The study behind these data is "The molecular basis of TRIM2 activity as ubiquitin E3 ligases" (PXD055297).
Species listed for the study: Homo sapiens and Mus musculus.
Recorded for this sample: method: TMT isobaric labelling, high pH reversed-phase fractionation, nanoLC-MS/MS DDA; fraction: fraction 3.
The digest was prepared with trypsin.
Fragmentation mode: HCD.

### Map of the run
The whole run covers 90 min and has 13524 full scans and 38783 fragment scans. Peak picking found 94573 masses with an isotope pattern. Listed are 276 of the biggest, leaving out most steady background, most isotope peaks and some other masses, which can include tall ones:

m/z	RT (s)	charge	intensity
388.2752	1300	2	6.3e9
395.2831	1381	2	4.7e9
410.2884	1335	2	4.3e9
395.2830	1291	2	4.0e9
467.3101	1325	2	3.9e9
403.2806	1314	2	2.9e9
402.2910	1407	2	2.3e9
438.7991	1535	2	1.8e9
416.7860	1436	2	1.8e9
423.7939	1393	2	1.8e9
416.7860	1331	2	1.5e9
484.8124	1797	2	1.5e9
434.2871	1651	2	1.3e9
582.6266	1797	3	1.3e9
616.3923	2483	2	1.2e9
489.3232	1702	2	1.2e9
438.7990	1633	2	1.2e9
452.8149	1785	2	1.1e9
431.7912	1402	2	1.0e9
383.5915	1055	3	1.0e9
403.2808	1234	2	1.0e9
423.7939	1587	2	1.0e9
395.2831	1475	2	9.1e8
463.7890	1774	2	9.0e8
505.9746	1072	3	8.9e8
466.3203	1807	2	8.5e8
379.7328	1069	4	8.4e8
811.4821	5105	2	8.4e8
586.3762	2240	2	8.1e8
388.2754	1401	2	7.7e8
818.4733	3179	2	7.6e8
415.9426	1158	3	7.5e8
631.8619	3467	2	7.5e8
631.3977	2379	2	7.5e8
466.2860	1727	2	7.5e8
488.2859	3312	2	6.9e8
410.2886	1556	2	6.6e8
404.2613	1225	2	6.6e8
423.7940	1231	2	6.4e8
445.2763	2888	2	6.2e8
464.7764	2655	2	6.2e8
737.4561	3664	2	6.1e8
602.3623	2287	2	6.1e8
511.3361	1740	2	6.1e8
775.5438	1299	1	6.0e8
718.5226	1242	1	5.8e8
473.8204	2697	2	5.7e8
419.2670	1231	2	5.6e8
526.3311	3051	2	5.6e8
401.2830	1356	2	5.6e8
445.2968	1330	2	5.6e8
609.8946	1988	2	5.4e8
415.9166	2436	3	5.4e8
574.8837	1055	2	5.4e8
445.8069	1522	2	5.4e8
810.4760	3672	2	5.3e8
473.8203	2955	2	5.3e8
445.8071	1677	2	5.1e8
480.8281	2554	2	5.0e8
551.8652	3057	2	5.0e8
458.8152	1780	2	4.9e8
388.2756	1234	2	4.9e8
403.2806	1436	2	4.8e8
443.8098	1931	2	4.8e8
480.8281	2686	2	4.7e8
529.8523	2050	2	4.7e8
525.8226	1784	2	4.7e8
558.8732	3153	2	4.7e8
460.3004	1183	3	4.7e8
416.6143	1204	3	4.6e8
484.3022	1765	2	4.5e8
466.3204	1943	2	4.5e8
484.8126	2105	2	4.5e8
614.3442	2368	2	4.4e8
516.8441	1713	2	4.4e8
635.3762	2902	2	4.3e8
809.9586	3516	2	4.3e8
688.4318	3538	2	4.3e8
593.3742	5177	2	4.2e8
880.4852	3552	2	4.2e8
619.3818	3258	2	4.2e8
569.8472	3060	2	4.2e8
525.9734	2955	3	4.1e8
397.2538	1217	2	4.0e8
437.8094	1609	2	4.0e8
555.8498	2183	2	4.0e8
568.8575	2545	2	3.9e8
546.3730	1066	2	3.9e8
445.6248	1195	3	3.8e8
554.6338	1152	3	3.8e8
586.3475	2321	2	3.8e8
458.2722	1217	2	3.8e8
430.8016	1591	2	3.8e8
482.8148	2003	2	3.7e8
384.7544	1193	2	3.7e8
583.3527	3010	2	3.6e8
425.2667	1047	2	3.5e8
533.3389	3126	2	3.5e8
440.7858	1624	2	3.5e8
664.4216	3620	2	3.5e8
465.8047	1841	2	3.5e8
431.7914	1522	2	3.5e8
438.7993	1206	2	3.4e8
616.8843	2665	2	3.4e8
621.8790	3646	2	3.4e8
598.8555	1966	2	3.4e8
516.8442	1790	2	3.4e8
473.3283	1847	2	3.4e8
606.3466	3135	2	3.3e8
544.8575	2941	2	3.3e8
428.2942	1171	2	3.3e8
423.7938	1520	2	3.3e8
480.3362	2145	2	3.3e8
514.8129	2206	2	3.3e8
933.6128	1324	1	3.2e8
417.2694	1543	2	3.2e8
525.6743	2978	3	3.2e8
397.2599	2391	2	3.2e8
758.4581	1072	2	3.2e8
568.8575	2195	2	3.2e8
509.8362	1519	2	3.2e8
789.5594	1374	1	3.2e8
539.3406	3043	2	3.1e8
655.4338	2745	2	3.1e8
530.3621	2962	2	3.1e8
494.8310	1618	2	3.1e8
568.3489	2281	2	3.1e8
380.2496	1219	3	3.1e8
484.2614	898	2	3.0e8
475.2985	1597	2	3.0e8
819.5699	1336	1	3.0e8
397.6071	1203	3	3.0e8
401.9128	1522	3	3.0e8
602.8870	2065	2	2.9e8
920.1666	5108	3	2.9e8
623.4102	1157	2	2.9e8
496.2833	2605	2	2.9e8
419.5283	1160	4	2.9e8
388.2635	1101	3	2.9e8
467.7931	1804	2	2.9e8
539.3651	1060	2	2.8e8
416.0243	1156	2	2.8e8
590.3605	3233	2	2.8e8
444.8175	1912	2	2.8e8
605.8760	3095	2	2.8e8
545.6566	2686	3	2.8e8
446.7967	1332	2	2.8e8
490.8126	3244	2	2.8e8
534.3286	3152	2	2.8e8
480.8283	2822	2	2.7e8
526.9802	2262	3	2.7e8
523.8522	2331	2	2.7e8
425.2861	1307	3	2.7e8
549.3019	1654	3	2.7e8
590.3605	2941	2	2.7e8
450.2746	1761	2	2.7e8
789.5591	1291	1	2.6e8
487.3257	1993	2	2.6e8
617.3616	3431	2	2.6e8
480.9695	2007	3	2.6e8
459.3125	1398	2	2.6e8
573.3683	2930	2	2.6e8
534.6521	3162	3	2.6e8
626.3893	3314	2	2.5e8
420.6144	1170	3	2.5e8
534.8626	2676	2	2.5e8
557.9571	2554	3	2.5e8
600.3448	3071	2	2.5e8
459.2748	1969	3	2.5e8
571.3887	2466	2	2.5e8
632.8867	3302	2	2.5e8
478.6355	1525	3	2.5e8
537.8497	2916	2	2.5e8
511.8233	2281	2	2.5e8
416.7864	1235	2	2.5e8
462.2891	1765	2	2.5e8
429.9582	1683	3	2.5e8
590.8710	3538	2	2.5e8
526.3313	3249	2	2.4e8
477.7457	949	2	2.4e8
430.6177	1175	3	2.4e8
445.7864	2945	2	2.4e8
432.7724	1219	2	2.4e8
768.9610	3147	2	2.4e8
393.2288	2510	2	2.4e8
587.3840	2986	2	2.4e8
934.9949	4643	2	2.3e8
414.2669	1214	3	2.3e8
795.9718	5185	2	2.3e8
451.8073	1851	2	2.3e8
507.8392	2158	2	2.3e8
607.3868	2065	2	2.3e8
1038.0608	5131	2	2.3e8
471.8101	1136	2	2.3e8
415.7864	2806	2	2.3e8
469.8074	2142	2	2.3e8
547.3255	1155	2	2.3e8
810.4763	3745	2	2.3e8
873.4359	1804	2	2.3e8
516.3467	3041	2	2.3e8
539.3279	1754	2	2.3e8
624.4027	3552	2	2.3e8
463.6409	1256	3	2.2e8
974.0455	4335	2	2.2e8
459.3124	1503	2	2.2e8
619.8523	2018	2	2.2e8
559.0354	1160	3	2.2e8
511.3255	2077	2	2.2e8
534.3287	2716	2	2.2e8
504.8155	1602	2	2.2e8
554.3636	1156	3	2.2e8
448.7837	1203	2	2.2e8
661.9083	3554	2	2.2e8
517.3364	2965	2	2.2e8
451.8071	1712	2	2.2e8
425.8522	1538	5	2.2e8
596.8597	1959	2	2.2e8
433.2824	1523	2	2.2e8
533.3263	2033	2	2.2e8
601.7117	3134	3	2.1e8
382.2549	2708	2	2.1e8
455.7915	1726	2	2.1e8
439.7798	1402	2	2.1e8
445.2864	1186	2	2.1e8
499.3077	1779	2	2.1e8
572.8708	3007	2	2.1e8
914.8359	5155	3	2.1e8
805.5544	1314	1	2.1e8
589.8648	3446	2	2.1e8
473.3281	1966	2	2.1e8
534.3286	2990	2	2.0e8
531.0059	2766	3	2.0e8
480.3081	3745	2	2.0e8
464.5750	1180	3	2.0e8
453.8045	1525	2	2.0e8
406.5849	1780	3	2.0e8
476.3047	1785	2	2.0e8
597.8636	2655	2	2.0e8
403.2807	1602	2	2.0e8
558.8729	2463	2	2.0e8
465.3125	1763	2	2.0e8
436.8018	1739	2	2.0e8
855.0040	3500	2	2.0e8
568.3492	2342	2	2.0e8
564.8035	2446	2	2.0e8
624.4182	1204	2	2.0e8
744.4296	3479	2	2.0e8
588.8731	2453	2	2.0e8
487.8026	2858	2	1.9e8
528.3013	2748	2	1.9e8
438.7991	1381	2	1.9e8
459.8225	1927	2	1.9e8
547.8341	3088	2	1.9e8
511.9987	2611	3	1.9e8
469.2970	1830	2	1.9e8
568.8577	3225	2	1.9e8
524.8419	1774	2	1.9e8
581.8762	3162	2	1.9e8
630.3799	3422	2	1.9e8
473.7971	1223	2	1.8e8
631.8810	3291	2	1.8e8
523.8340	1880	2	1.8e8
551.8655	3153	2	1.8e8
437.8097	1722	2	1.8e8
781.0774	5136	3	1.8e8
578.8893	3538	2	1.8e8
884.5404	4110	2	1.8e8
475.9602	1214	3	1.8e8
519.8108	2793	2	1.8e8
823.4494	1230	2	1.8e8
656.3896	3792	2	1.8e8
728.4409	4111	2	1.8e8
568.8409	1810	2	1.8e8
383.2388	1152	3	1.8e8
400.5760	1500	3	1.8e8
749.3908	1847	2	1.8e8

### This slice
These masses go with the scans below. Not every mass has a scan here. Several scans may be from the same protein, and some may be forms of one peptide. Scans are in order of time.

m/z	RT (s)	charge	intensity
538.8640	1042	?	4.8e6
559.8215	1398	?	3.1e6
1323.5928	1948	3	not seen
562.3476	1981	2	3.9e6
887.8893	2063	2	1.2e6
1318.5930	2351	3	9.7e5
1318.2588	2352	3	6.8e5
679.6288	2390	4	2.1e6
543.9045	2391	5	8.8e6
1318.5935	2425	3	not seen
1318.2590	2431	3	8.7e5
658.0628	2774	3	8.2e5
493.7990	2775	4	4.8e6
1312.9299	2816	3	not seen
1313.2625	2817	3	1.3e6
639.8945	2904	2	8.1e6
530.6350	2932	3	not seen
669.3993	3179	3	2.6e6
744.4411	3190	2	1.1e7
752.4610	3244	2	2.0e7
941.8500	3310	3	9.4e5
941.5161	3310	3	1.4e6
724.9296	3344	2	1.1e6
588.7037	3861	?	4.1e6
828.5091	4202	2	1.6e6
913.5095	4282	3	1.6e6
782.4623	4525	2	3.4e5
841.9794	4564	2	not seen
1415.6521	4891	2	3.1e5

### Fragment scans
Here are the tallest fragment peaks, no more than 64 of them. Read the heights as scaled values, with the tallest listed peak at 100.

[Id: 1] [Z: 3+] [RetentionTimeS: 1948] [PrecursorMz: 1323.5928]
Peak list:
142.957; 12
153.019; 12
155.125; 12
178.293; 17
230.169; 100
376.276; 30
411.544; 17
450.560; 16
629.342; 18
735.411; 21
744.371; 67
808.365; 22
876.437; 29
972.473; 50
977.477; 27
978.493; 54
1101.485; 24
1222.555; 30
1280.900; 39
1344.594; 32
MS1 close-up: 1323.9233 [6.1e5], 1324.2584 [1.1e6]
Candidates:
1) [+229.1629]-GGTM[+15.9949]TDLDEQDDESM[+15.9949]ETTGK[+229.1629]DEDENSTGNK[+229.1629] [0.60]
2) another sequence or form [0.40]
Explained peaks: 230.17 (intact tag); 376.28 (y1); 629.34 (b5-CH4SO); 735.41 (y5); 808.37 (b6); 876.44 (y12^2); 972.47 (b8-CH4SO); 977.48 (y14^2); 978.49 (y7); 1222.56 (y9); 1344.59 (b11-CH4SO)

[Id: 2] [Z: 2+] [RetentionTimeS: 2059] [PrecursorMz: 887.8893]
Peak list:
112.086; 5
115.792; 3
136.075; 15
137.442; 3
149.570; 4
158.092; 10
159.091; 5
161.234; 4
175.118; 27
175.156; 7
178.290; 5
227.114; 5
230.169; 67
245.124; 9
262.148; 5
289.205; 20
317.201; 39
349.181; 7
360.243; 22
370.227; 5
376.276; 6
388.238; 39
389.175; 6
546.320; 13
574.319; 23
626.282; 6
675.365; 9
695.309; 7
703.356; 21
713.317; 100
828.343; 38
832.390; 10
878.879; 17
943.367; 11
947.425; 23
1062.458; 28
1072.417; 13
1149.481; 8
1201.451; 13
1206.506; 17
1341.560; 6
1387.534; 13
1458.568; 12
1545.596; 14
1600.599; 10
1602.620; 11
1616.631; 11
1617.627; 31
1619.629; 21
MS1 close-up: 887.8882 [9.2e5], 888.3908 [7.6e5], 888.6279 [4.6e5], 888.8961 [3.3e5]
Candidates:
1) [+229.1629]-SAWEEDDSGYGSSR [0.99]
Explained peaks: 112.09 (imm. R-NH3); 136.08 (imm. Y); 158.09 (y1-NH3); 159.09 (imm. W); 175.12 (y1); 230.17 (intact tag); 245.12 (y2-NH3); 262.15 (y2); 289.21 (a1); 317.20 (b1); 349.18 (y3); 360.24 (a2); 370.23 (b2-H2O); 388.24 (b2); 389.18 (y4-NH3); 546.32 (a3); 574.32 (b3); 626.28 (y6); 675.37 (a4); 695.31 (y7-H2O); 703.36 (b4); 713.32 (y7); 828.34 (y8); 832.39 (b5); 878.88 (p-H2O^2); 943.37 (y9); 947.43 (b6); 1062.46 (b7); 1072.42 (y10); 1149.48 (b8); 1201.45 (y11); 1206.51 (b9); 1387.53 (y12); 1458.57 (y13)

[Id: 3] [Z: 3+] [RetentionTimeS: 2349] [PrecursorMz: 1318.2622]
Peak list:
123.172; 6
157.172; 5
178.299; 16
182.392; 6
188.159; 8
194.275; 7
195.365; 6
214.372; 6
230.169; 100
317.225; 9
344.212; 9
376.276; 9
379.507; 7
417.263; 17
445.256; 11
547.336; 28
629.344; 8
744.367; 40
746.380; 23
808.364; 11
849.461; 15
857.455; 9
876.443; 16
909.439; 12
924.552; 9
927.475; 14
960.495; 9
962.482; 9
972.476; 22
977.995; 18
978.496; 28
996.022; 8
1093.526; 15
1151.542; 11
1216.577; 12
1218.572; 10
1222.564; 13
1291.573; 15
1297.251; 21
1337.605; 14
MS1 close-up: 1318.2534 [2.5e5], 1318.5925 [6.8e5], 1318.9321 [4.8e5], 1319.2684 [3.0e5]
Candidates:
1) [+229.1629]-GGTM[+15.9949]TDLDEQDDESMETTGK[+229.1629]DEDENSTGNK[+229.1629] [0.90]
Explained peaks: 230.17 (intact tag); 344.21 (b2); 376.28 (y1); 417.26 (a3); 445.26 (b3); 547.34 (y3); 629.34 (b5-CH4SO); 744.37 (b6-CH4SO); 808.36 (b6); 849.46 (y6); 857.46 (b7-CH4SO); 876.44 (y12^2); 960.50 (y7-H2O); 972.48 (b8-CH4SO); 978.50 (y7); 1093.53 (y8); 1222.56 (y9); 1337.61 (y10)

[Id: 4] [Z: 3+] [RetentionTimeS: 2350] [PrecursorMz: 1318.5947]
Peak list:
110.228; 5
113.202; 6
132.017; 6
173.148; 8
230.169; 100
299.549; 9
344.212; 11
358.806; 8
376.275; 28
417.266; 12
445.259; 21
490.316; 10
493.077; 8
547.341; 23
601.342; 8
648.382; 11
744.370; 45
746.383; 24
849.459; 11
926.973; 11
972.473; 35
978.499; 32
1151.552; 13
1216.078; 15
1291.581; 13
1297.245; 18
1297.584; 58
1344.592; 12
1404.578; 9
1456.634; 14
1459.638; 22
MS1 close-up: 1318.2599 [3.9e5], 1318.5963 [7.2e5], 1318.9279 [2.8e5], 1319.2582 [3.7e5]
Candidates:
1) [+229.1629]-GGTMTDLDEQDDESM[+15.9949]ETTGK[+229.1629]DEDENSTGNK[+229.1629] picked at isotope +1 [0.50]
2) [+229.1629]-GGTM[+15.9949]TDLDEQDDESMETTGK[+229.1629]DEDENSTGNK[+229.1629] picked at isotope +1 [0.35]
These differ only in where the modification sits.
Explained peaks, assuming the first: 230.17 (intact tag); 344.21 (b2); 376.28 (y1); 417.27 (a3); 445.26 (b3); 490.32 (y2); 547.34 (y3); 648.38 (y4); 849.46 (y6); 926.97 (y13^2); 978.50 (y7)

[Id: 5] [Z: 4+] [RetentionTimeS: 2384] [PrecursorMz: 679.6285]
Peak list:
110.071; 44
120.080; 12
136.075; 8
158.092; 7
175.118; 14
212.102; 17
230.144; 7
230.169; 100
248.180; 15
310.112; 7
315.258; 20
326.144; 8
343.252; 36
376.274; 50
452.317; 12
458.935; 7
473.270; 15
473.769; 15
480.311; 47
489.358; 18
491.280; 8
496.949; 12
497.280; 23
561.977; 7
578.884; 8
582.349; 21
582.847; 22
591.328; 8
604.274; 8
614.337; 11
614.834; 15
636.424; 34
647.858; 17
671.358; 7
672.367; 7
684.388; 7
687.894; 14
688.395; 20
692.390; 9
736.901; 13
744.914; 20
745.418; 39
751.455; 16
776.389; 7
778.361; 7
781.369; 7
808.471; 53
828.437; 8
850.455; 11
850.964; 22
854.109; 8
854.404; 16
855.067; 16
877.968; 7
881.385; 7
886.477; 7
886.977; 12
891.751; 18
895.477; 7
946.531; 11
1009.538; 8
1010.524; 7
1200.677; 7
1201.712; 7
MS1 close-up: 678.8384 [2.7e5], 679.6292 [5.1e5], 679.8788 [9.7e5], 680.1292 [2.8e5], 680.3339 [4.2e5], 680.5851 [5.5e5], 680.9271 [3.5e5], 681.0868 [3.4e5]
Candidates:
1) [+229.1629]-LHPDK[+229.1629]NPNNPNAHGDFLK[+229.1629] [0.99]
Explained peaks: 110.07 (imm. H); 120.08 (imm. F); 212.10 (NP internal); 230.17 (intact tag); 310.11 (HGD internal); 315.26 (a1); 326.14 (NPN internal); 343.25 (b1); 376.27 (y1); 452.32 (a2); 458.94 (b8^3); 473.27 (y6^2); 473.77 (y6^2 isotope); 480.31 (b2); 489.36 (y2); 496.95 (b9^3); 582.35 (b6^2); 582.85 (b6^2 isotope); 614.34 (y9^2); 614.83 (y9^2 isotope); 636.42 (y3); 671.36 (y10^2); 684.39 (PDK[+229.1629]N internal); 687.89 (b8^2); 688.40 (b8^2 isotope); 692.39 (b4); 744.91 (b9^2); 751.46 (y4); 808.47 (y5); 850.46 (b11^2); 895.48 (PDK[+229.1629]NPN internal)

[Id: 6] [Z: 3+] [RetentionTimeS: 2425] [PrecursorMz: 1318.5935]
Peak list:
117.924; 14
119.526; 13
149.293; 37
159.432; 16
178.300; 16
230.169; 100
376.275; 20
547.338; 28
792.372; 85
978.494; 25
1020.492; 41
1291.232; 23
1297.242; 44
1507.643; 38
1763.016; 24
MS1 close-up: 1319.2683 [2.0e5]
Candidates:
1) [+229.1629]-GGTMTDLDEQDDESM[+15.9949]ETTGK[+229.1629]DEDENSTGNK[+229.1629] picked at isotope +1 [0.60]
2) another sequence or form [0.40]
Explained peaks: 230.17 (intact tag); 376.28 (y1); 547.34 (y3); 792.37 (b6); 978.49 (y7); 1020.49 (b8); 1507.64 (b12)

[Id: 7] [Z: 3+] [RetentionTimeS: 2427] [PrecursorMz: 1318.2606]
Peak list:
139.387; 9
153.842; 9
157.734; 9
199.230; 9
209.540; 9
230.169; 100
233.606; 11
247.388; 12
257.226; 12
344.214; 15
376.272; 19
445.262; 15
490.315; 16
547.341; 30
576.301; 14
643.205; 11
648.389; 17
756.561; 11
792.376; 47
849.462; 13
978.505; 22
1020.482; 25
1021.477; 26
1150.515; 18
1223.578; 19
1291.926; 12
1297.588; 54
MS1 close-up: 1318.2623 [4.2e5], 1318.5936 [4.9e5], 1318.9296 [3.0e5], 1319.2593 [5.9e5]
Same precursor as scan 3. A modification may sit on another residue here, which would move the fragments between the two sites. Shared peaks include that scan's b2, b3, y1, y3, y6 and y7.
Candidates:
1) [+229.1629]-GGTMTDLDEQDDESM[+15.9949]ETTGK[+229.1629]DEDENSTGNK[+229.1629] [0.90]
Explained peaks: 230.17 (intact tag); 344.21 (b2); 376.27 (y1); 445.26 (b3); 490.32 (y2); 547.34 (y3); 576.30 (b4); 648.39 (y4); 792.38 (b6); 849.46 (y6); 978.51 (y7); 1020.48 (b8); 1021.48 (b8 isotope); 1150.52 (y17-NH3^2); 1223.58 (y18^2)

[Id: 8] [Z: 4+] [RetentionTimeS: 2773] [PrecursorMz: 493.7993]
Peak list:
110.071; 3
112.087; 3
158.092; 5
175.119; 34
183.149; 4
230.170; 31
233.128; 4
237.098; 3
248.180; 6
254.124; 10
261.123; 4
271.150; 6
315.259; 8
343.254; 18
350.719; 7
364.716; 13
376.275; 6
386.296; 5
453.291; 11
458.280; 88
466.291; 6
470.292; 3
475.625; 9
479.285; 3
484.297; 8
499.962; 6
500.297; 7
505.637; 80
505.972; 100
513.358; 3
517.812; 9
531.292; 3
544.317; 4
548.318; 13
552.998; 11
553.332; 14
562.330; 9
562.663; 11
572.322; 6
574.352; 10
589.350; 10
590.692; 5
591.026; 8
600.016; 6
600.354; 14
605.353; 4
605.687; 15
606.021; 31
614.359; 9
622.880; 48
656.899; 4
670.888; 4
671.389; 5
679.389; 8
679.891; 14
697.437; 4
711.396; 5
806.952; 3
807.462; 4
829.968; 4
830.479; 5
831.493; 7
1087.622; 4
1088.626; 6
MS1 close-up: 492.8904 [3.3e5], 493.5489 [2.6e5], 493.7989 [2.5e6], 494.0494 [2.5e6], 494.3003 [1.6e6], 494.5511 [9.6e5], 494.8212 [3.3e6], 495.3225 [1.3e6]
Candidates:
1) [+229.1629]-IDNRPLEK[+229.1629]PYIR [0.99]
Explained peaks: 112.09 (imm. R-NH3); 158.09 (y1-NH3); 175.12 (y1); 230.17 (intact tag); 233.13 (PY-CO internal); 261.12 (PY internal); 271.15 (NR internal); 315.26 (a1); 343.25 (b1); 364.72 (b4^2); 453.29 (y5^2); 458.28 (b2); 475.63 (b8^3); 505.64 (y10^3); 505.97 (y10^3 isotope); 517.81 (y6^2); 531.29 (y4-NH3); 548.32 (y4); 562.33 (b10^3); 562.66 (b10^3 isotope); 572.32 (b3); 574.35 (y7^2); 622.88 (y8^2); 711.40 (b4-NH3); 806.95 (y11-NH3^2); 807.46 (b5-H2O)

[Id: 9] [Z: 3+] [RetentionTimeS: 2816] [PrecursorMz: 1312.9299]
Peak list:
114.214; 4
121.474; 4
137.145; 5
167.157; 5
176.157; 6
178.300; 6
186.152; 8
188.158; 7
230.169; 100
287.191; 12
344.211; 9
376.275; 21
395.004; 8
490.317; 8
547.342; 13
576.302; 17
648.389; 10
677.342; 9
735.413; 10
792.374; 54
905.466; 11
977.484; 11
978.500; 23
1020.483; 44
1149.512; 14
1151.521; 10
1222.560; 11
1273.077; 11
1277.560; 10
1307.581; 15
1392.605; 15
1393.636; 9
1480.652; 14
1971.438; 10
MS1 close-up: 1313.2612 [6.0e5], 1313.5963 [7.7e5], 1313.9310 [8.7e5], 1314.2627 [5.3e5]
Against scan 7, this peptide measures about 15.99 Da lighter. Shared peaks include scan 7's b4, b6, b8, y1, y2, y3, y4 and y7.
Candidates:
1) [+229.1629]-GGTMTDLDEQDDESMETTGK[+229.1629]DEDENSTGNK[+229.1629] [0.99]
Explained peaks: 230.17 (intact tag); 287.19 (b1); 344.21 (b2); 376.28 (y1); 490.32 (y2); 547.34 (y3); 576.30 (b4); 648.39 (y4); 677.34 (b5); 735.41 (y5); 792.37 (b6); 905.47 (b7); 977.48 (y14^2); 978.50 (y7); 1020.48 (b8); 1149.51 (b9); 1222.56 (y9); 1273.08 (y19^2); 1392.61 (b11)

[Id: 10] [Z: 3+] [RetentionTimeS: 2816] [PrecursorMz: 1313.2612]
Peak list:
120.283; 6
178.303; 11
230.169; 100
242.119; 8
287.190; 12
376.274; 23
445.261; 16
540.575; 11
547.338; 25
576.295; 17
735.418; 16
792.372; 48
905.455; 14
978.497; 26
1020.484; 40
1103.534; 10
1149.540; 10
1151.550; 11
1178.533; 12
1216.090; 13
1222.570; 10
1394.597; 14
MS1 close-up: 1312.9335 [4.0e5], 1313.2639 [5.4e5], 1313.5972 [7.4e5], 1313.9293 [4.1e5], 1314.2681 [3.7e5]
Candidates:
1) [+229.1629]-GGTMTDLDEQDDESMETTGK[+229.1629]DEDENSTGNK[+229.1629] picked at isotope +1 [0.90]
Explained peaks: 230.17 (intact tag); 287.19 (b1); 376.27 (y1); 445.26 (b3); 547.34 (y3); 576.30 (b4); 735.42 (y5); 792.37 (b6); 905.46 (b7); 978.50 (y7); 1020.48 (b8); 1222.57 (y9)

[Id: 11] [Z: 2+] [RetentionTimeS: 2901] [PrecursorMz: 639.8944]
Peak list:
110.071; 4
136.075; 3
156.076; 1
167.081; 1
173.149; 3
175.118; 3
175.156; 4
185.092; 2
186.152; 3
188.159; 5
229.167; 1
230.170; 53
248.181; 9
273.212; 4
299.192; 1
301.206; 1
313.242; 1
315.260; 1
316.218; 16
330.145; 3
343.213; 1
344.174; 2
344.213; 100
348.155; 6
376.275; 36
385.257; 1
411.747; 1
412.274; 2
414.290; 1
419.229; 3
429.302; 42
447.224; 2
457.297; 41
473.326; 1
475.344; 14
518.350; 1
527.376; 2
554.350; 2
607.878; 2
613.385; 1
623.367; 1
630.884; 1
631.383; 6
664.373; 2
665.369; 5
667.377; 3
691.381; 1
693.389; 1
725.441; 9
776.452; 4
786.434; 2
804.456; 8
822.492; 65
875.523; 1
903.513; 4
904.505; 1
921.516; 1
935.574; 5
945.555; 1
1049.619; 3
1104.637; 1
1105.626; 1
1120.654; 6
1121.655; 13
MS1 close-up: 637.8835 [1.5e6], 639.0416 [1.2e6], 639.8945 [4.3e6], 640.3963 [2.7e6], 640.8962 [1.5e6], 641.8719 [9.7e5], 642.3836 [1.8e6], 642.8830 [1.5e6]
Candidates:
1) [+229.1629]-NIPSYVK[+229.1629] [0.60]
2) another sequence or form [0.40]
Explained peaks: 136.08 (imm. Y); 167.08 (PS-H2O internal); 185.09 (PS internal); 230.17 (intact tag); 316.22 (a1); 330.15 (PSY-H2O internal); 344.21 (b1); 348.16 (PSY internal); 376.28 (y1); 411.75 (y5^2); 429.30 (a2); 447.22 (PSYV internal); 457.30 (b2); 475.34 (y2); 554.35 (b3); 623.37 (b4-H2O); 630.88 (p-H2O^2); 631.38 (p-NH3^2); 725.44 (y4); 786.43 (b5-H2O); 822.49 (y5); 875.52 (a6); 903.51 (b6); 935.57 (y6)

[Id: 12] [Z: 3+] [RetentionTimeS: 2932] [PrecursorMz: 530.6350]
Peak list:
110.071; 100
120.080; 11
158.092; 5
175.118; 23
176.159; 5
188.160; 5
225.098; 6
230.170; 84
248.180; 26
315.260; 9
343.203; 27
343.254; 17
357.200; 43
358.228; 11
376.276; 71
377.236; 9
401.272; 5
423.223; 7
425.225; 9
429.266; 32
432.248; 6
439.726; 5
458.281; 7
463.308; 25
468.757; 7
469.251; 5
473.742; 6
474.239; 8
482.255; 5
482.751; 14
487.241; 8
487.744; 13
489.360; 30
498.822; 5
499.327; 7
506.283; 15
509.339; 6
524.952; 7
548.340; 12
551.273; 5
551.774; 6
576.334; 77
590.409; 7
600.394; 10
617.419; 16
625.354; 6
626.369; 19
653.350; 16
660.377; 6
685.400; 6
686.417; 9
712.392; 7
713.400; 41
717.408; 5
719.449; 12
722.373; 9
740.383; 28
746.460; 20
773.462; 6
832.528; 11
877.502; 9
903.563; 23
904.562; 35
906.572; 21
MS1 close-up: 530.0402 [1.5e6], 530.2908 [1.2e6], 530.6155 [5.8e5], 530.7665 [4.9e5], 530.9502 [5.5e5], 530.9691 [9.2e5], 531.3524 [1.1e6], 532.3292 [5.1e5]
Candidates:
1) [+229.1629]-QAFHMEQLK[+229.1629] [0.99]
Explained peaks: 110.07 (imm. H); 120.08 (imm. F); 230.17 (intact tag); 357.20 (b4^2); 358.23 (b1); 376.28 (y1); 401.27 (a2); 429.27 (b2); 487.24 (b6^2); 489.36 (y2); 548.34 (a3); 551.27 (b7^2); 551.77 (b7^2 isotope); 576.33 (b3); 600.39 (y3-NH3); 617.42 (y3); 685.40 (a4); 713.40 (b4); 746.46 (y4); 877.50 (y5)

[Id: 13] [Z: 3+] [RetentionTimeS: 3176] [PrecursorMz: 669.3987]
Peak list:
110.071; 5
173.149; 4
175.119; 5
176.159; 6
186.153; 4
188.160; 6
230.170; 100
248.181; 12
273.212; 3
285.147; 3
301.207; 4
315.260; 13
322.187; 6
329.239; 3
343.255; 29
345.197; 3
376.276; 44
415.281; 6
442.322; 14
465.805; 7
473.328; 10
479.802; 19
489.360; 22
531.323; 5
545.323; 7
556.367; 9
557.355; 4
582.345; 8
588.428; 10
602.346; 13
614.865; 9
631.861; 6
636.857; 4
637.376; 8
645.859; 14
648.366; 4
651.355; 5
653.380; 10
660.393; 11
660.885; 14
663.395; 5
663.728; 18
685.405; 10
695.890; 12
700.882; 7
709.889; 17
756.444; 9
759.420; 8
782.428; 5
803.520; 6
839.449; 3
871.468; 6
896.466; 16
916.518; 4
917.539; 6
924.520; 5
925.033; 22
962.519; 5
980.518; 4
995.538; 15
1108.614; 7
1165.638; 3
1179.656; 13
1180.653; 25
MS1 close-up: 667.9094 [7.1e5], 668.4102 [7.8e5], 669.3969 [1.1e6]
Candidates:
1) [+229.1629]-LK[+229.1629]EEMNSQVIK[+229.1629] [0.90]
Explained peaks: 230.17 (intact tag); 315.26 (a1); 343.26 (b1); 376.28 (y1); 415.28 (b3^2); 479.80 (b4^2); 489.36 (y2); 545.32 (b5^2); 588.43 (y3); 602.35 (b6^2); 636.86 (b7-H2O^2); 645.86 (b7^2); 663.40 (p-H2O^3); 663.73 (p-NH3^3); 700.88 (b8-H2O^2); 709.89 (b8^2); 759.42 (b9^2); 803.52 (y5)

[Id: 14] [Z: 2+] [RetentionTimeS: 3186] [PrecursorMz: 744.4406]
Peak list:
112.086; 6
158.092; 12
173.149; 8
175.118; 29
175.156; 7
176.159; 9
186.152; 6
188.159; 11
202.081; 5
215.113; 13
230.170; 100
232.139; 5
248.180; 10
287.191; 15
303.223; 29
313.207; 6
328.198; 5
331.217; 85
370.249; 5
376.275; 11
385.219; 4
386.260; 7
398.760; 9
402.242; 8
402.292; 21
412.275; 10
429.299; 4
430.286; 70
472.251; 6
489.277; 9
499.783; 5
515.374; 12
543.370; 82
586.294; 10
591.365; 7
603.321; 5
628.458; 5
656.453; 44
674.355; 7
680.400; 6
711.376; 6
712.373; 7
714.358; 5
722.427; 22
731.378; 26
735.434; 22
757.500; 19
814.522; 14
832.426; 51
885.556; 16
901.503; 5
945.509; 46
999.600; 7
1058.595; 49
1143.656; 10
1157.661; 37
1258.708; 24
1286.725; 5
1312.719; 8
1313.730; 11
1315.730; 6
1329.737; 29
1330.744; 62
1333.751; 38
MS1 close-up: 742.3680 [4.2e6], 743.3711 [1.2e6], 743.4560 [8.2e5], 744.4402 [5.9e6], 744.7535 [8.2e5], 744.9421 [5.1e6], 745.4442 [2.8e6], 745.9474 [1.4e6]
Candidates:
1) [+229.1629]-TVLITGANSGLGR [0.99]
Explained peaks: 112.09 (imm. R-NH3); 158.09 (y1-NH3); 175.12 (y1); 202.08 (NS internal); 215.11 (y2-NH3); 230.17 (intact tag); 232.14 (y2); 303.22 (a1); 328.20 (y3-NH3); 331.22 (b1); 385.22 (y4-NH3); 402.24 (y4); 402.29 (a2); 412.28 (b2-H2O); 430.29 (b2); 472.25 (y5-NH3); 489.28 (y5); 515.37 (a3); 543.37 (b3); 586.29 (y6-NH3); 603.32 (y6); 628.46 (a4); 656.45 (b4); 674.36 (y7); 714.36 (y8-NH3); 731.38 (y8); 735.43 (p-H2O^2); 757.50 (b5); 814.52 (b6); 832.43 (y9); 885.56 (b7); 945.51 (y10); 999.60 (b8); 1058.60 (y11); 1143.66 (b10); 1157.66 (y12)

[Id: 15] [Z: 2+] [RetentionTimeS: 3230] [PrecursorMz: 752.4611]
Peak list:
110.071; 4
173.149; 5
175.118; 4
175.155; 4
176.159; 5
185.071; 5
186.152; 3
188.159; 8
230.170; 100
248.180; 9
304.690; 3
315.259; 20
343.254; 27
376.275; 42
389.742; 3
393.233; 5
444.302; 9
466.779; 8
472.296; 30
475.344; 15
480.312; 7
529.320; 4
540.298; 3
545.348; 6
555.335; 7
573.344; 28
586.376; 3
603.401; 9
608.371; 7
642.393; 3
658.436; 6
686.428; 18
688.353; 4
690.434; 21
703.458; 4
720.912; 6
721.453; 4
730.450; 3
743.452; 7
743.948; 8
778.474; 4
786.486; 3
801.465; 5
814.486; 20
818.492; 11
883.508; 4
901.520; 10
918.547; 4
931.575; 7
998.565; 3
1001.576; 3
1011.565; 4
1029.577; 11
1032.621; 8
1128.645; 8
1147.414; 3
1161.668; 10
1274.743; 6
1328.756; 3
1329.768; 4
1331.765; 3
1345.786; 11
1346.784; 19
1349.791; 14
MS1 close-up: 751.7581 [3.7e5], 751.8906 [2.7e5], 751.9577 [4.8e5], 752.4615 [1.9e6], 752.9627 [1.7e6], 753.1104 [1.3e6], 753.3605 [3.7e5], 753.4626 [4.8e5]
Candidates:
1) [+229.1629]-LETLQSQVK[+229.1629] [0.99]
Explained peaks: 230.17 (intact tag); 315.26 (a1); 343.25 (b1); 376.28 (y1); 444.30 (a2); 472.30 (b2); 475.34 (y2); 545.35 (a3); 555.34 (b3-H2O); 573.34 (b3); 586.38 (y3-NH3); 603.40 (y3); 658.44 (a4); 686.43 (b4); 690.43 (y4); 743.45 (p-H2O^2); 743.95 (p-NH3^2); 801.47 (y5-NH3); 814.49 (b5); 818.49 (y5); 883.51 (b6-H2O); 901.52 (b6); 931.58 (y6); 1001.58 (a7); 1011.57 (b7-H2O); 1029.58 (b7); 1032.62 (y7); 1128.65 (b8); 1161.67 (y8)

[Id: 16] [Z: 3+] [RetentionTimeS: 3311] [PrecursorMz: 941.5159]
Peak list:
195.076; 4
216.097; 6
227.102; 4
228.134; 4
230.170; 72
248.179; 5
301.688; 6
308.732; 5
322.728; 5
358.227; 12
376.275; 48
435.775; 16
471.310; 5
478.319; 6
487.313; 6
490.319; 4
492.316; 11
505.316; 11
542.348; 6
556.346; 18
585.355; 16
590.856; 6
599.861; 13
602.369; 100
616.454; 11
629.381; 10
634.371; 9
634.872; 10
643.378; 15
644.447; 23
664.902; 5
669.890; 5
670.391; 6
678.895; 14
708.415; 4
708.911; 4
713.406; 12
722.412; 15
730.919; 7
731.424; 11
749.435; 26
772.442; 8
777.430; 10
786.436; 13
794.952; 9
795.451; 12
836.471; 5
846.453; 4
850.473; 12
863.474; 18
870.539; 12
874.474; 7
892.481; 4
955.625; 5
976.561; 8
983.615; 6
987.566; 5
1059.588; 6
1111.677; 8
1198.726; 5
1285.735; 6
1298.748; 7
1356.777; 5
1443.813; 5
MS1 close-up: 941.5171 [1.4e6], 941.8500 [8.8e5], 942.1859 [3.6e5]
Candidates:
1) [+229.1629]-GK[+229.1629]PELQSSASQQM[+15.9949]LNFPEK[+229.1629] [0.99]
Explained peaks: 216.10 (QS internal); 227.10 (PE internal); 228.13 (LN internal); 230.17 (intact tag); 301.69 (y3^2); 322.73 (b2^2); 376.28 (y1); 435.78 (b4^2); 492.32 (b5^2); 505.32 (y2); 556.35 (b6^2); 590.86 (b7-H2O^2); 599.86 (b7^2); 602.37 (y3); 616.45 (a2); 634.37 (b8-H2O^2); 634.87 (b8-H2O^2 isotope); 643.38 (b8^2); 644.45 (b2); 669.89 (b9-H2O^2); 670.39 (b9-H2O^2 isotope); 678.90 (b9^2); 713.41 (b10-H2O^2); 722.41 (b10^2); 731.42 (y4-H2O); 749.44 (y4); 777.43 (b11-H2O^2); 786.44 (b11^2); 846.45 (y5-NH3); 850.47 (b12^2); 863.47 (y5); 870.54 (b4); 955.63 (a5); 976.56 (y6); 983.62 (b5); 1111.68 (b6); 1198.73 (b7); 1285.74 (b8); 1356.78 (b9); 1443.81 (b10)

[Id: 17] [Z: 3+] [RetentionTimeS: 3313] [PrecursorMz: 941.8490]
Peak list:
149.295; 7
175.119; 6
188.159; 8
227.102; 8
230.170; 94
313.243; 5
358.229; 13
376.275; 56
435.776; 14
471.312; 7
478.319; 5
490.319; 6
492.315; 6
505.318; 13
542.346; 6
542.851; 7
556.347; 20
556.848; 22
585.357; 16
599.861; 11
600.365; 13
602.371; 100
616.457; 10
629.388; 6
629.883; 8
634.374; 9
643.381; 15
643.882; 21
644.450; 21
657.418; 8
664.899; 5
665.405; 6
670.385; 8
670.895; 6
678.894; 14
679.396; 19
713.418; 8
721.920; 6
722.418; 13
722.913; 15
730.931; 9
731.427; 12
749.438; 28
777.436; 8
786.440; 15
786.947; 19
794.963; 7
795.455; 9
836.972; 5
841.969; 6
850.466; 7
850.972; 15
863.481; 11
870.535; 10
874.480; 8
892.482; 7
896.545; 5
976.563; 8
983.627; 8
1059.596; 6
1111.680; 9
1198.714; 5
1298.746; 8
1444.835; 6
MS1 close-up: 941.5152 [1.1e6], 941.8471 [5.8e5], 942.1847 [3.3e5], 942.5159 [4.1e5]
Candidates:
1) [+229.1629]-GK[+229.1629]PELQSSASQQM[+15.9949]LNFPEK[+229.1629] picked at isotope +1 [0.98]
Explained peaks: 227.10 (PE internal); 230.17 (intact tag); 376.28 (y1); 435.78 (b4^2); 492.32 (b5^2); 505.32 (y2); 556.35 (b6^2); 556.85 (b6^2 isotope); 599.86 (b7^2); 600.37 (b7^2 isotope); 602.37 (y3); 616.46 (a2); 634.37 (b8-H2O^2); 643.38 (b8^2); 643.88 (b8^2 isotope); 644.45 (b2); 670.39 (b9-NH3^2); 678.89 (b9^2); 679.40 (b9^2 isotope); 713.42 (b10-H2O^2); 722.42 (b10^2); 722.91 (b10^2 isotope); 731.43 (y4-H2O); 749.44 (y4); 777.44 (b11-H2O^2); 786.44 (b11^2); 786.95 (b11^2 isotope); 841.97 (b12-NH3^2); 850.47 (b12^2); 850.97 (b12^2 isotope); 863.48 (y5); 870.54 (b4); 976.56 (y6); 983.63 (b5); 1059.60 (y7-CH4SO); 1111.68 (b6); 1198.71 (b7)

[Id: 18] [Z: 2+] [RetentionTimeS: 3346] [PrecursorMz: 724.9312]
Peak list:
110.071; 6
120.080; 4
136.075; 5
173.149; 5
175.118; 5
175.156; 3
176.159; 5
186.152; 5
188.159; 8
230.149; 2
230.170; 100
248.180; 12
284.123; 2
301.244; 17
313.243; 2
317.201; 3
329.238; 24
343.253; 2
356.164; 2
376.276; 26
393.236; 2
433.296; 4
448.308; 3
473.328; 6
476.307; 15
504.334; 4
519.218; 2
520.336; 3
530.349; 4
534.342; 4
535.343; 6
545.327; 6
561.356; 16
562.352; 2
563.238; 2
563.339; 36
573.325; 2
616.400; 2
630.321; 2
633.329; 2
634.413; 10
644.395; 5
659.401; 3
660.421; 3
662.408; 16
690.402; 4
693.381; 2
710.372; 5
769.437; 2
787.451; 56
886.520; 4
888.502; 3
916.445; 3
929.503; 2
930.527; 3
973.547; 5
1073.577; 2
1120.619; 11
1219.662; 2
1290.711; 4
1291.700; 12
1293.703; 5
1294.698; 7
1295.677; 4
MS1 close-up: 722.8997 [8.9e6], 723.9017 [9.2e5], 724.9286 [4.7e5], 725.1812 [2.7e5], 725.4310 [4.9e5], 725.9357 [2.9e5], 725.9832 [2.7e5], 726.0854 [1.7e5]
Candidates:
1) [+229.1629]-VFSVPEGQK[+229.1629] [0.99]
Explained peaks: 120.08 (imm. F); 230.17 (intact tag); 284.12 (PEG internal); 301.24 (a1); 329.24 (b1); 376.28 (y1); 448.31 (a2); 476.31 (b2); 504.33 (y2); 535.34 (a3); 545.33 (b3-H2O); 561.36 (y3); 563.34 (b3); 634.41 (a4); 644.40 (b4-H2O); 662.41 (b4); 690.40 (y4); 769.44 (y5-H2O); 787.45 (y5); 886.52 (y6); 888.50 (b6); 973.55 (y7); 1073.58 (b8); 1120.62 (y8)

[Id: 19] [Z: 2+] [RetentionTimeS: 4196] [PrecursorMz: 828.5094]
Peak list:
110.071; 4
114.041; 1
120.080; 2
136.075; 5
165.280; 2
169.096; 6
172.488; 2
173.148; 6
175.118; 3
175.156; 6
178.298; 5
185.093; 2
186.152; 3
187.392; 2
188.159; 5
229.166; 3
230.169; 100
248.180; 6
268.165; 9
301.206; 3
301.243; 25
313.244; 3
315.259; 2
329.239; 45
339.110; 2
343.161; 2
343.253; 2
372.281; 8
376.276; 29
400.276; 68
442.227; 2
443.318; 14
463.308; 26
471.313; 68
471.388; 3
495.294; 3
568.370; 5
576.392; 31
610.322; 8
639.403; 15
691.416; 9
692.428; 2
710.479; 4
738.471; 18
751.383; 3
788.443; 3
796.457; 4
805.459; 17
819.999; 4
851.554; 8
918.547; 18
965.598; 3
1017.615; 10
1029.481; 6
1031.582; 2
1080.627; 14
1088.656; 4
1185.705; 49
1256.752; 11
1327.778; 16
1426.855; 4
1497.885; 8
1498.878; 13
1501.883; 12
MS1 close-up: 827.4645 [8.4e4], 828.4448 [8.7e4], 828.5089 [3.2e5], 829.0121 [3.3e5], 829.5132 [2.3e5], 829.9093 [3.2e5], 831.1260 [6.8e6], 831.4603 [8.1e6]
Candidates:
1) [+229.1629]-VAAPAVLNDISK[+229.1629] [0.99]
Explained peaks: 169.10 (AP internal); 230.17 (intact tag); 268.17 (PAV internal); 301.24 (a1); 329.24 (b1); 343.16 (LND internal); 372.28 (a2); 376.28 (y1); 400.28 (b2); 442.23 (VLND internal); 443.32 (a3); 463.31 (y2); 471.31 (b3); 495.29 (PAVLN internal); 568.37 (b4); 576.39 (y3); 610.32 (PAVLND internal); 639.40 (b5); 691.42 (y4); 710.48 (a6); 738.47 (b6); 788.44 (y5-NH3); 805.46 (y5); 820.00 (p-NH3^2); 851.55 (b7); 918.55 (y6); 965.60 (b8); 1017.62 (y7); 1080.63 (b9); 1088.66 (y8); 1185.71 (y9); 1256.75 (y10); 1327.78 (y11)

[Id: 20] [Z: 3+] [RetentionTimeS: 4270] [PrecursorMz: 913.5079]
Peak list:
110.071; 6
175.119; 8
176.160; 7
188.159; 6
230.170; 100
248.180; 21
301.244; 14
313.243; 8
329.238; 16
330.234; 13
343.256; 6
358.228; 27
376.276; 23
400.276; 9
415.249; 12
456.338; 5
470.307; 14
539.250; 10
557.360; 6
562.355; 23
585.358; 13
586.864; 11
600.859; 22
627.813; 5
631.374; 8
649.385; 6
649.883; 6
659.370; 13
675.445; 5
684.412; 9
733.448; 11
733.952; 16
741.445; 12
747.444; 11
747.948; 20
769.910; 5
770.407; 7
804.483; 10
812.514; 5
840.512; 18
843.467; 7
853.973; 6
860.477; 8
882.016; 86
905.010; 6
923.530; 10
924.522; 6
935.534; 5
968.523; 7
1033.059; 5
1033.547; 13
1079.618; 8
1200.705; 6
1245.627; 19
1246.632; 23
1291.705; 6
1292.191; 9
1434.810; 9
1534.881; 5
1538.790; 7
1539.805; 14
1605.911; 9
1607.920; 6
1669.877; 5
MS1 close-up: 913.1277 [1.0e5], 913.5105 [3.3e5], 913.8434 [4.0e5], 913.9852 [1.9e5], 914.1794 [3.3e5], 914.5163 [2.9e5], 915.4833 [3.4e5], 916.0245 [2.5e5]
Candidates:
1) [+229.1629]-QGPFPSK[+229.1629]PPVPDNDEIWK[+229.1629] [0.99]
Explained peaks: 230.17 (intact tag); 330.23 (a1); 358.23 (b1); 376.28 (y1); 415.25 (b2); 562.36 (y2); 600.86 (b7^2); 631.37 (a4); 649.39 (b8^2); 649.88 (b8^2 isotope); 659.37 (b4); 675.45 (y3); 747.44 (b10^2); 769.91 (y11^2); 770.41 (y11^2 isotope); 804.48 (y4); 843.47 (b6); 1033.55 (y6); 1200.71 (b7); 1245.63 (y8); 1246.63 (y8 isotope); 1538.79 (y11)

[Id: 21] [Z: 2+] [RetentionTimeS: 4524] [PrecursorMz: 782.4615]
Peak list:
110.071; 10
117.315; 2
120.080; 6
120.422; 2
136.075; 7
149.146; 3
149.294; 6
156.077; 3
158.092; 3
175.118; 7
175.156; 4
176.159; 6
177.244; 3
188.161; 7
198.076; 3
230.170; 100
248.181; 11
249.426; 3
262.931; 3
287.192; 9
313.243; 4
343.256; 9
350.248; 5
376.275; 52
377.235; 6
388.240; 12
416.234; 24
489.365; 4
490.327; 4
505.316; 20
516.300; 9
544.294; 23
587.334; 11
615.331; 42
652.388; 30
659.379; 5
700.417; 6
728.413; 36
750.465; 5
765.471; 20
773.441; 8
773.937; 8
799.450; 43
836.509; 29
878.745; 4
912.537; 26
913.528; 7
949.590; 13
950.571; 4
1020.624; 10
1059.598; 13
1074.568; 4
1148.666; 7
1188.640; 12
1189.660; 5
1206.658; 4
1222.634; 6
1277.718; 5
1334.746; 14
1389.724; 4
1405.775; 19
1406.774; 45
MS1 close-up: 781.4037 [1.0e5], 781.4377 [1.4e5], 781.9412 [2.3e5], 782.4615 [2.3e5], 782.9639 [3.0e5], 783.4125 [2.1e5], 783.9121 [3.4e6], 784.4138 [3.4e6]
Candidates:
1) [+229.1629]-GEQALALFEK[+229.1629] [0.99]
Explained peaks: 120.08 (imm. F); 230.17 (intact tag); 287.19 (b1); 376.28 (y1); 388.24 (a2); 416.23 (b2); 505.32 (y2); 516.30 (a3); 544.29 (b3); 587.33 (a4); 615.33 (b4); 652.39 (y3); 700.42 (a5); 728.41 (b5); 765.47 (y4); 773.94 (p-NH3^2); 799.45 (b6); 836.51 (y5); 912.54 (b7); 949.59 (y6); 1020.62 (y7); 1059.60 (b8); 1188.64 (b9); 1277.72 (y9)

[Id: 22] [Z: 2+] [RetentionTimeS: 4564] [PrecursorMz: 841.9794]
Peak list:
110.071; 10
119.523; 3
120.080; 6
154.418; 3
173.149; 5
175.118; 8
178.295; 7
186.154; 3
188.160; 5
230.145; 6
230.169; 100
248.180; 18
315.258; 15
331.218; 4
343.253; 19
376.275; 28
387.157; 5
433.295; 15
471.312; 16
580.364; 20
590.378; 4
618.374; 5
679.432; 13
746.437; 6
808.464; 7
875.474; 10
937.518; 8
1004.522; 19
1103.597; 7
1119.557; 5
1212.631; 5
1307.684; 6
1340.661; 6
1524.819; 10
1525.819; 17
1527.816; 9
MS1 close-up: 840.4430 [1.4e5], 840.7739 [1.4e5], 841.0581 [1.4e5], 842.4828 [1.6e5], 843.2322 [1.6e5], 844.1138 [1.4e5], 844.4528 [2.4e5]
Candidates:
1) [+229.1629]-LQFQEEVFGK[+229.1629] [0.99]
Explained peaks: 120.08 (imm. F); 230.17 (intact tag); 315.26 (a1); 343.25 (b1); 376.28 (y1); 433.30 (y2); 471.31 (b2); 580.36 (y3); 590.38 (a3); 618.37 (b3); 679.43 (y4); 746.44 (b4); 875.47 (b5); 937.52 (y6); 1004.52 (b6); 1103.60 (b7); 1212.63 (y8); 1307.68 (b9)

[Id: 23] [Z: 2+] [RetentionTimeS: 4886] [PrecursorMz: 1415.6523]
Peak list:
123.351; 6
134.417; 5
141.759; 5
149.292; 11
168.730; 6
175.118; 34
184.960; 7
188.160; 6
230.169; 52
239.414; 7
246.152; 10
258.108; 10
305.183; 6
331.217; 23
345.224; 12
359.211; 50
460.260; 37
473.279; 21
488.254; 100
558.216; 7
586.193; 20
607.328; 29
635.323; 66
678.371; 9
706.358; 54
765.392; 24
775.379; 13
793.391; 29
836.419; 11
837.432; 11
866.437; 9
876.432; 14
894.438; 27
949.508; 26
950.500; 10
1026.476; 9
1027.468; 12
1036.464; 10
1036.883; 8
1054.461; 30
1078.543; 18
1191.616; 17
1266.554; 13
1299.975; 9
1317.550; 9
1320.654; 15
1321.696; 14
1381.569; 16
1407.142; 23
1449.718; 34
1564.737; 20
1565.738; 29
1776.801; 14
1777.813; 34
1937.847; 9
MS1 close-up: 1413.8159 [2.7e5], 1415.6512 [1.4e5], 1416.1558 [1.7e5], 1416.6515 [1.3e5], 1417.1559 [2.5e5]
Candidates:
1) [+229.1629]-EEFASTC[+57.0215]PDDEEIELAYEQVAR [0.99]
Explained peaks: 175.12 (y1); 230.17 (intact tag); 246.15 (y2); 258.11 (EQ internal); 331.22 (a1); 345.22 (y3); 359.21 (b1); 460.26 (a2); 473.28 (y4); 488.25 (b2); 586.19 (PDDEE internal); 607.33 (a3); 635.32 (b3); 706.36 (b4); 765.39 (y6); 775.38 (b5-H2O); 793.39 (b5); 836.42 (y7); 866.44 (a6); 876.43 (b6-H2O); 894.44 (b6); 949.51 (y8); 1026.48 (a7); 1036.46 (b7-H2O); 1054.46 (b7); 1078.54 (y9); 1191.62 (y10); 1266.55 (b9); 1320.65 (y11); 1381.57 (b10); 1407.14 (p-NH3^2); 1449.72 (y12); 1564.74 (y13); 1565.74 (y13 isotope); 1776.80 (y15)

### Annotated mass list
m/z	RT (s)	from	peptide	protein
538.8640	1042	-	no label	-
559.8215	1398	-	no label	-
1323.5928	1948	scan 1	[+229.1629]-GGTM[+15.9949]TDLDEQDDESM[+15.9949]ETTGK[+229.1629]DEDENSTGNK[+229.1629] (uncertain)	Smarcc2, if the peptide is right
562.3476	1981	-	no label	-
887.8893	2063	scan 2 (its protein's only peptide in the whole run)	[+229.1629]-SAWEEDDSGYGSSR	Dhx38 (rests on one peptide)
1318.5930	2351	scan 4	[+229.1629]-GGTMTDLDEQDDESM[+15.9949]ETTGK[+229.1629]DEDENSTGNK[+229.1629] picked at isotope +1 (site uncertain)	Smarcc2
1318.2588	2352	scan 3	[+229.1629]-GGTM[+15.9949]TDLDEQDDESMETTGK[+229.1629]DEDENSTGNK[+229.1629]	Smarcc2
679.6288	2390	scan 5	[+229.1629]-LHPDK[+229.1629]NPNNPNAHGDFLK[+229.1629]	Dnajc10
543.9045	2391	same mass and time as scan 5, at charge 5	[+229.1629]-LHPDK[+229.1629]NPNNPNAHGDFLK[+229.1629]	Dnajc10
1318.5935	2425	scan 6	[+229.1629]-GGTMTDLDEQDDESM[+15.9949]ETTGK[+229.1629]DEDENSTGNK[+229.1629] picked at isotope +1 (uncertain)	Smarcc2, if the peptide is right
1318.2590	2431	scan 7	[+229.1629]-GGTMTDLDEQDDESM[+15.9949]ETTGK[+229.1629]DEDENSTGNK[+229.1629]	Smarcc2
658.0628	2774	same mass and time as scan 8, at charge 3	[+229.1629]-IDNRPLEK[+229.1629]PYIR	Prrc2c
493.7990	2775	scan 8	[+229.1629]-IDNRPLEK[+229.1629]PYIR	Prrc2c
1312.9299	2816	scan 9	[+229.1629]-GGTMTDLDEQDDESMETTGK[+229.1629]DEDENSTGNK[+229.1629]	Smarcc2
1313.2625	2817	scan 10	[+229.1629]-GGTMTDLDEQDDESMETTGK[+229.1629]DEDENSTGNK[+229.1629] picked at isotope +1	Smarcc2
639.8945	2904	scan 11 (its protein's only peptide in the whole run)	[+229.1629]-NIPSYVK[+229.1629] (uncertain)	Mgat5, if the peptide is right (rests on one peptide)
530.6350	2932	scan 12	[+229.1629]-QAFHMEQLK[+229.1629]	Smarcc2
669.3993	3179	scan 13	[+229.1629]-LK[+229.1629]EEMNSQVIK[+229.1629]	Ccdc186
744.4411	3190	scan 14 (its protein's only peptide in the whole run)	[+229.1629]-TVLITGANSGLGR	Rdh14 (rests on one peptide)
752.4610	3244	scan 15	[+229.1629]-LETLQSQVK[+229.1629]	Dnajc10
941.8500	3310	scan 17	[+229.1629]-GK[+229.1629]PELQSSASQQM[+15.9949]LNFPEK[+229.1629] picked at isotope +1	a variant or close relative of Smarcc2
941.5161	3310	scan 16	[+229.1629]-GK[+229.1629]PELQSSASQQM[+15.9949]LNFPEK[+229.1629]	a variant or close relative of Smarcc2
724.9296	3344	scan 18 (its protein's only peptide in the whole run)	[+229.1629]-VFSVPEGQK[+229.1629]	Wipi1 (rests on one peptide)
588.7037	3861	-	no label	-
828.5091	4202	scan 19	[+229.1629]-VAAPAVLNDISK[+229.1629]	Prrc2c
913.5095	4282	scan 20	[+229.1629]-QGPFPSK[+229.1629]PPVPDNDEIWK[+229.1629]	Prrc2c
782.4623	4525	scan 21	[+229.1629]-GEQALALFEK[+229.1629]	Ccdc186
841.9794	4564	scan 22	[+229.1629]-LQFQEEVFGK[+229.1629]	Smarcc2
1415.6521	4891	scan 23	[+229.1629]-EEFASTC[+57.0215]PDDEEIELAYEQVAR	Clic1

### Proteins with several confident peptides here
- Scans 3, 4, 7, 9, 10, 12, 16, 17 and 22: 4 peptides of SWI/SNF complex subunit SMARCC2 (Smarcc2, Q6PDG5) or of its close relatives. Scans 1 and 6 may belong here too.
- Scans 5 and 15: 2 peptides of DnaJ homolog subfamily C member 10 (Dnajc10, Q9DC23). These scans cover residues 62-79 and 779-787 of its 793 residues.
- Scans 8, 19 and 20: 3 peptides of Protein PRRC2C (Prrc2c, Q3TLH4). These scans cover residues 430-447, 1286-1297 and 1948-1959 of its 2846 residues.
- Scans 13 and 21: 2 peptides of Coiled-coil domain-containing protein 186 (Ccdc186, Q8C9S4). These scans cover residues 206-215 and 400-410 of its 917 residues.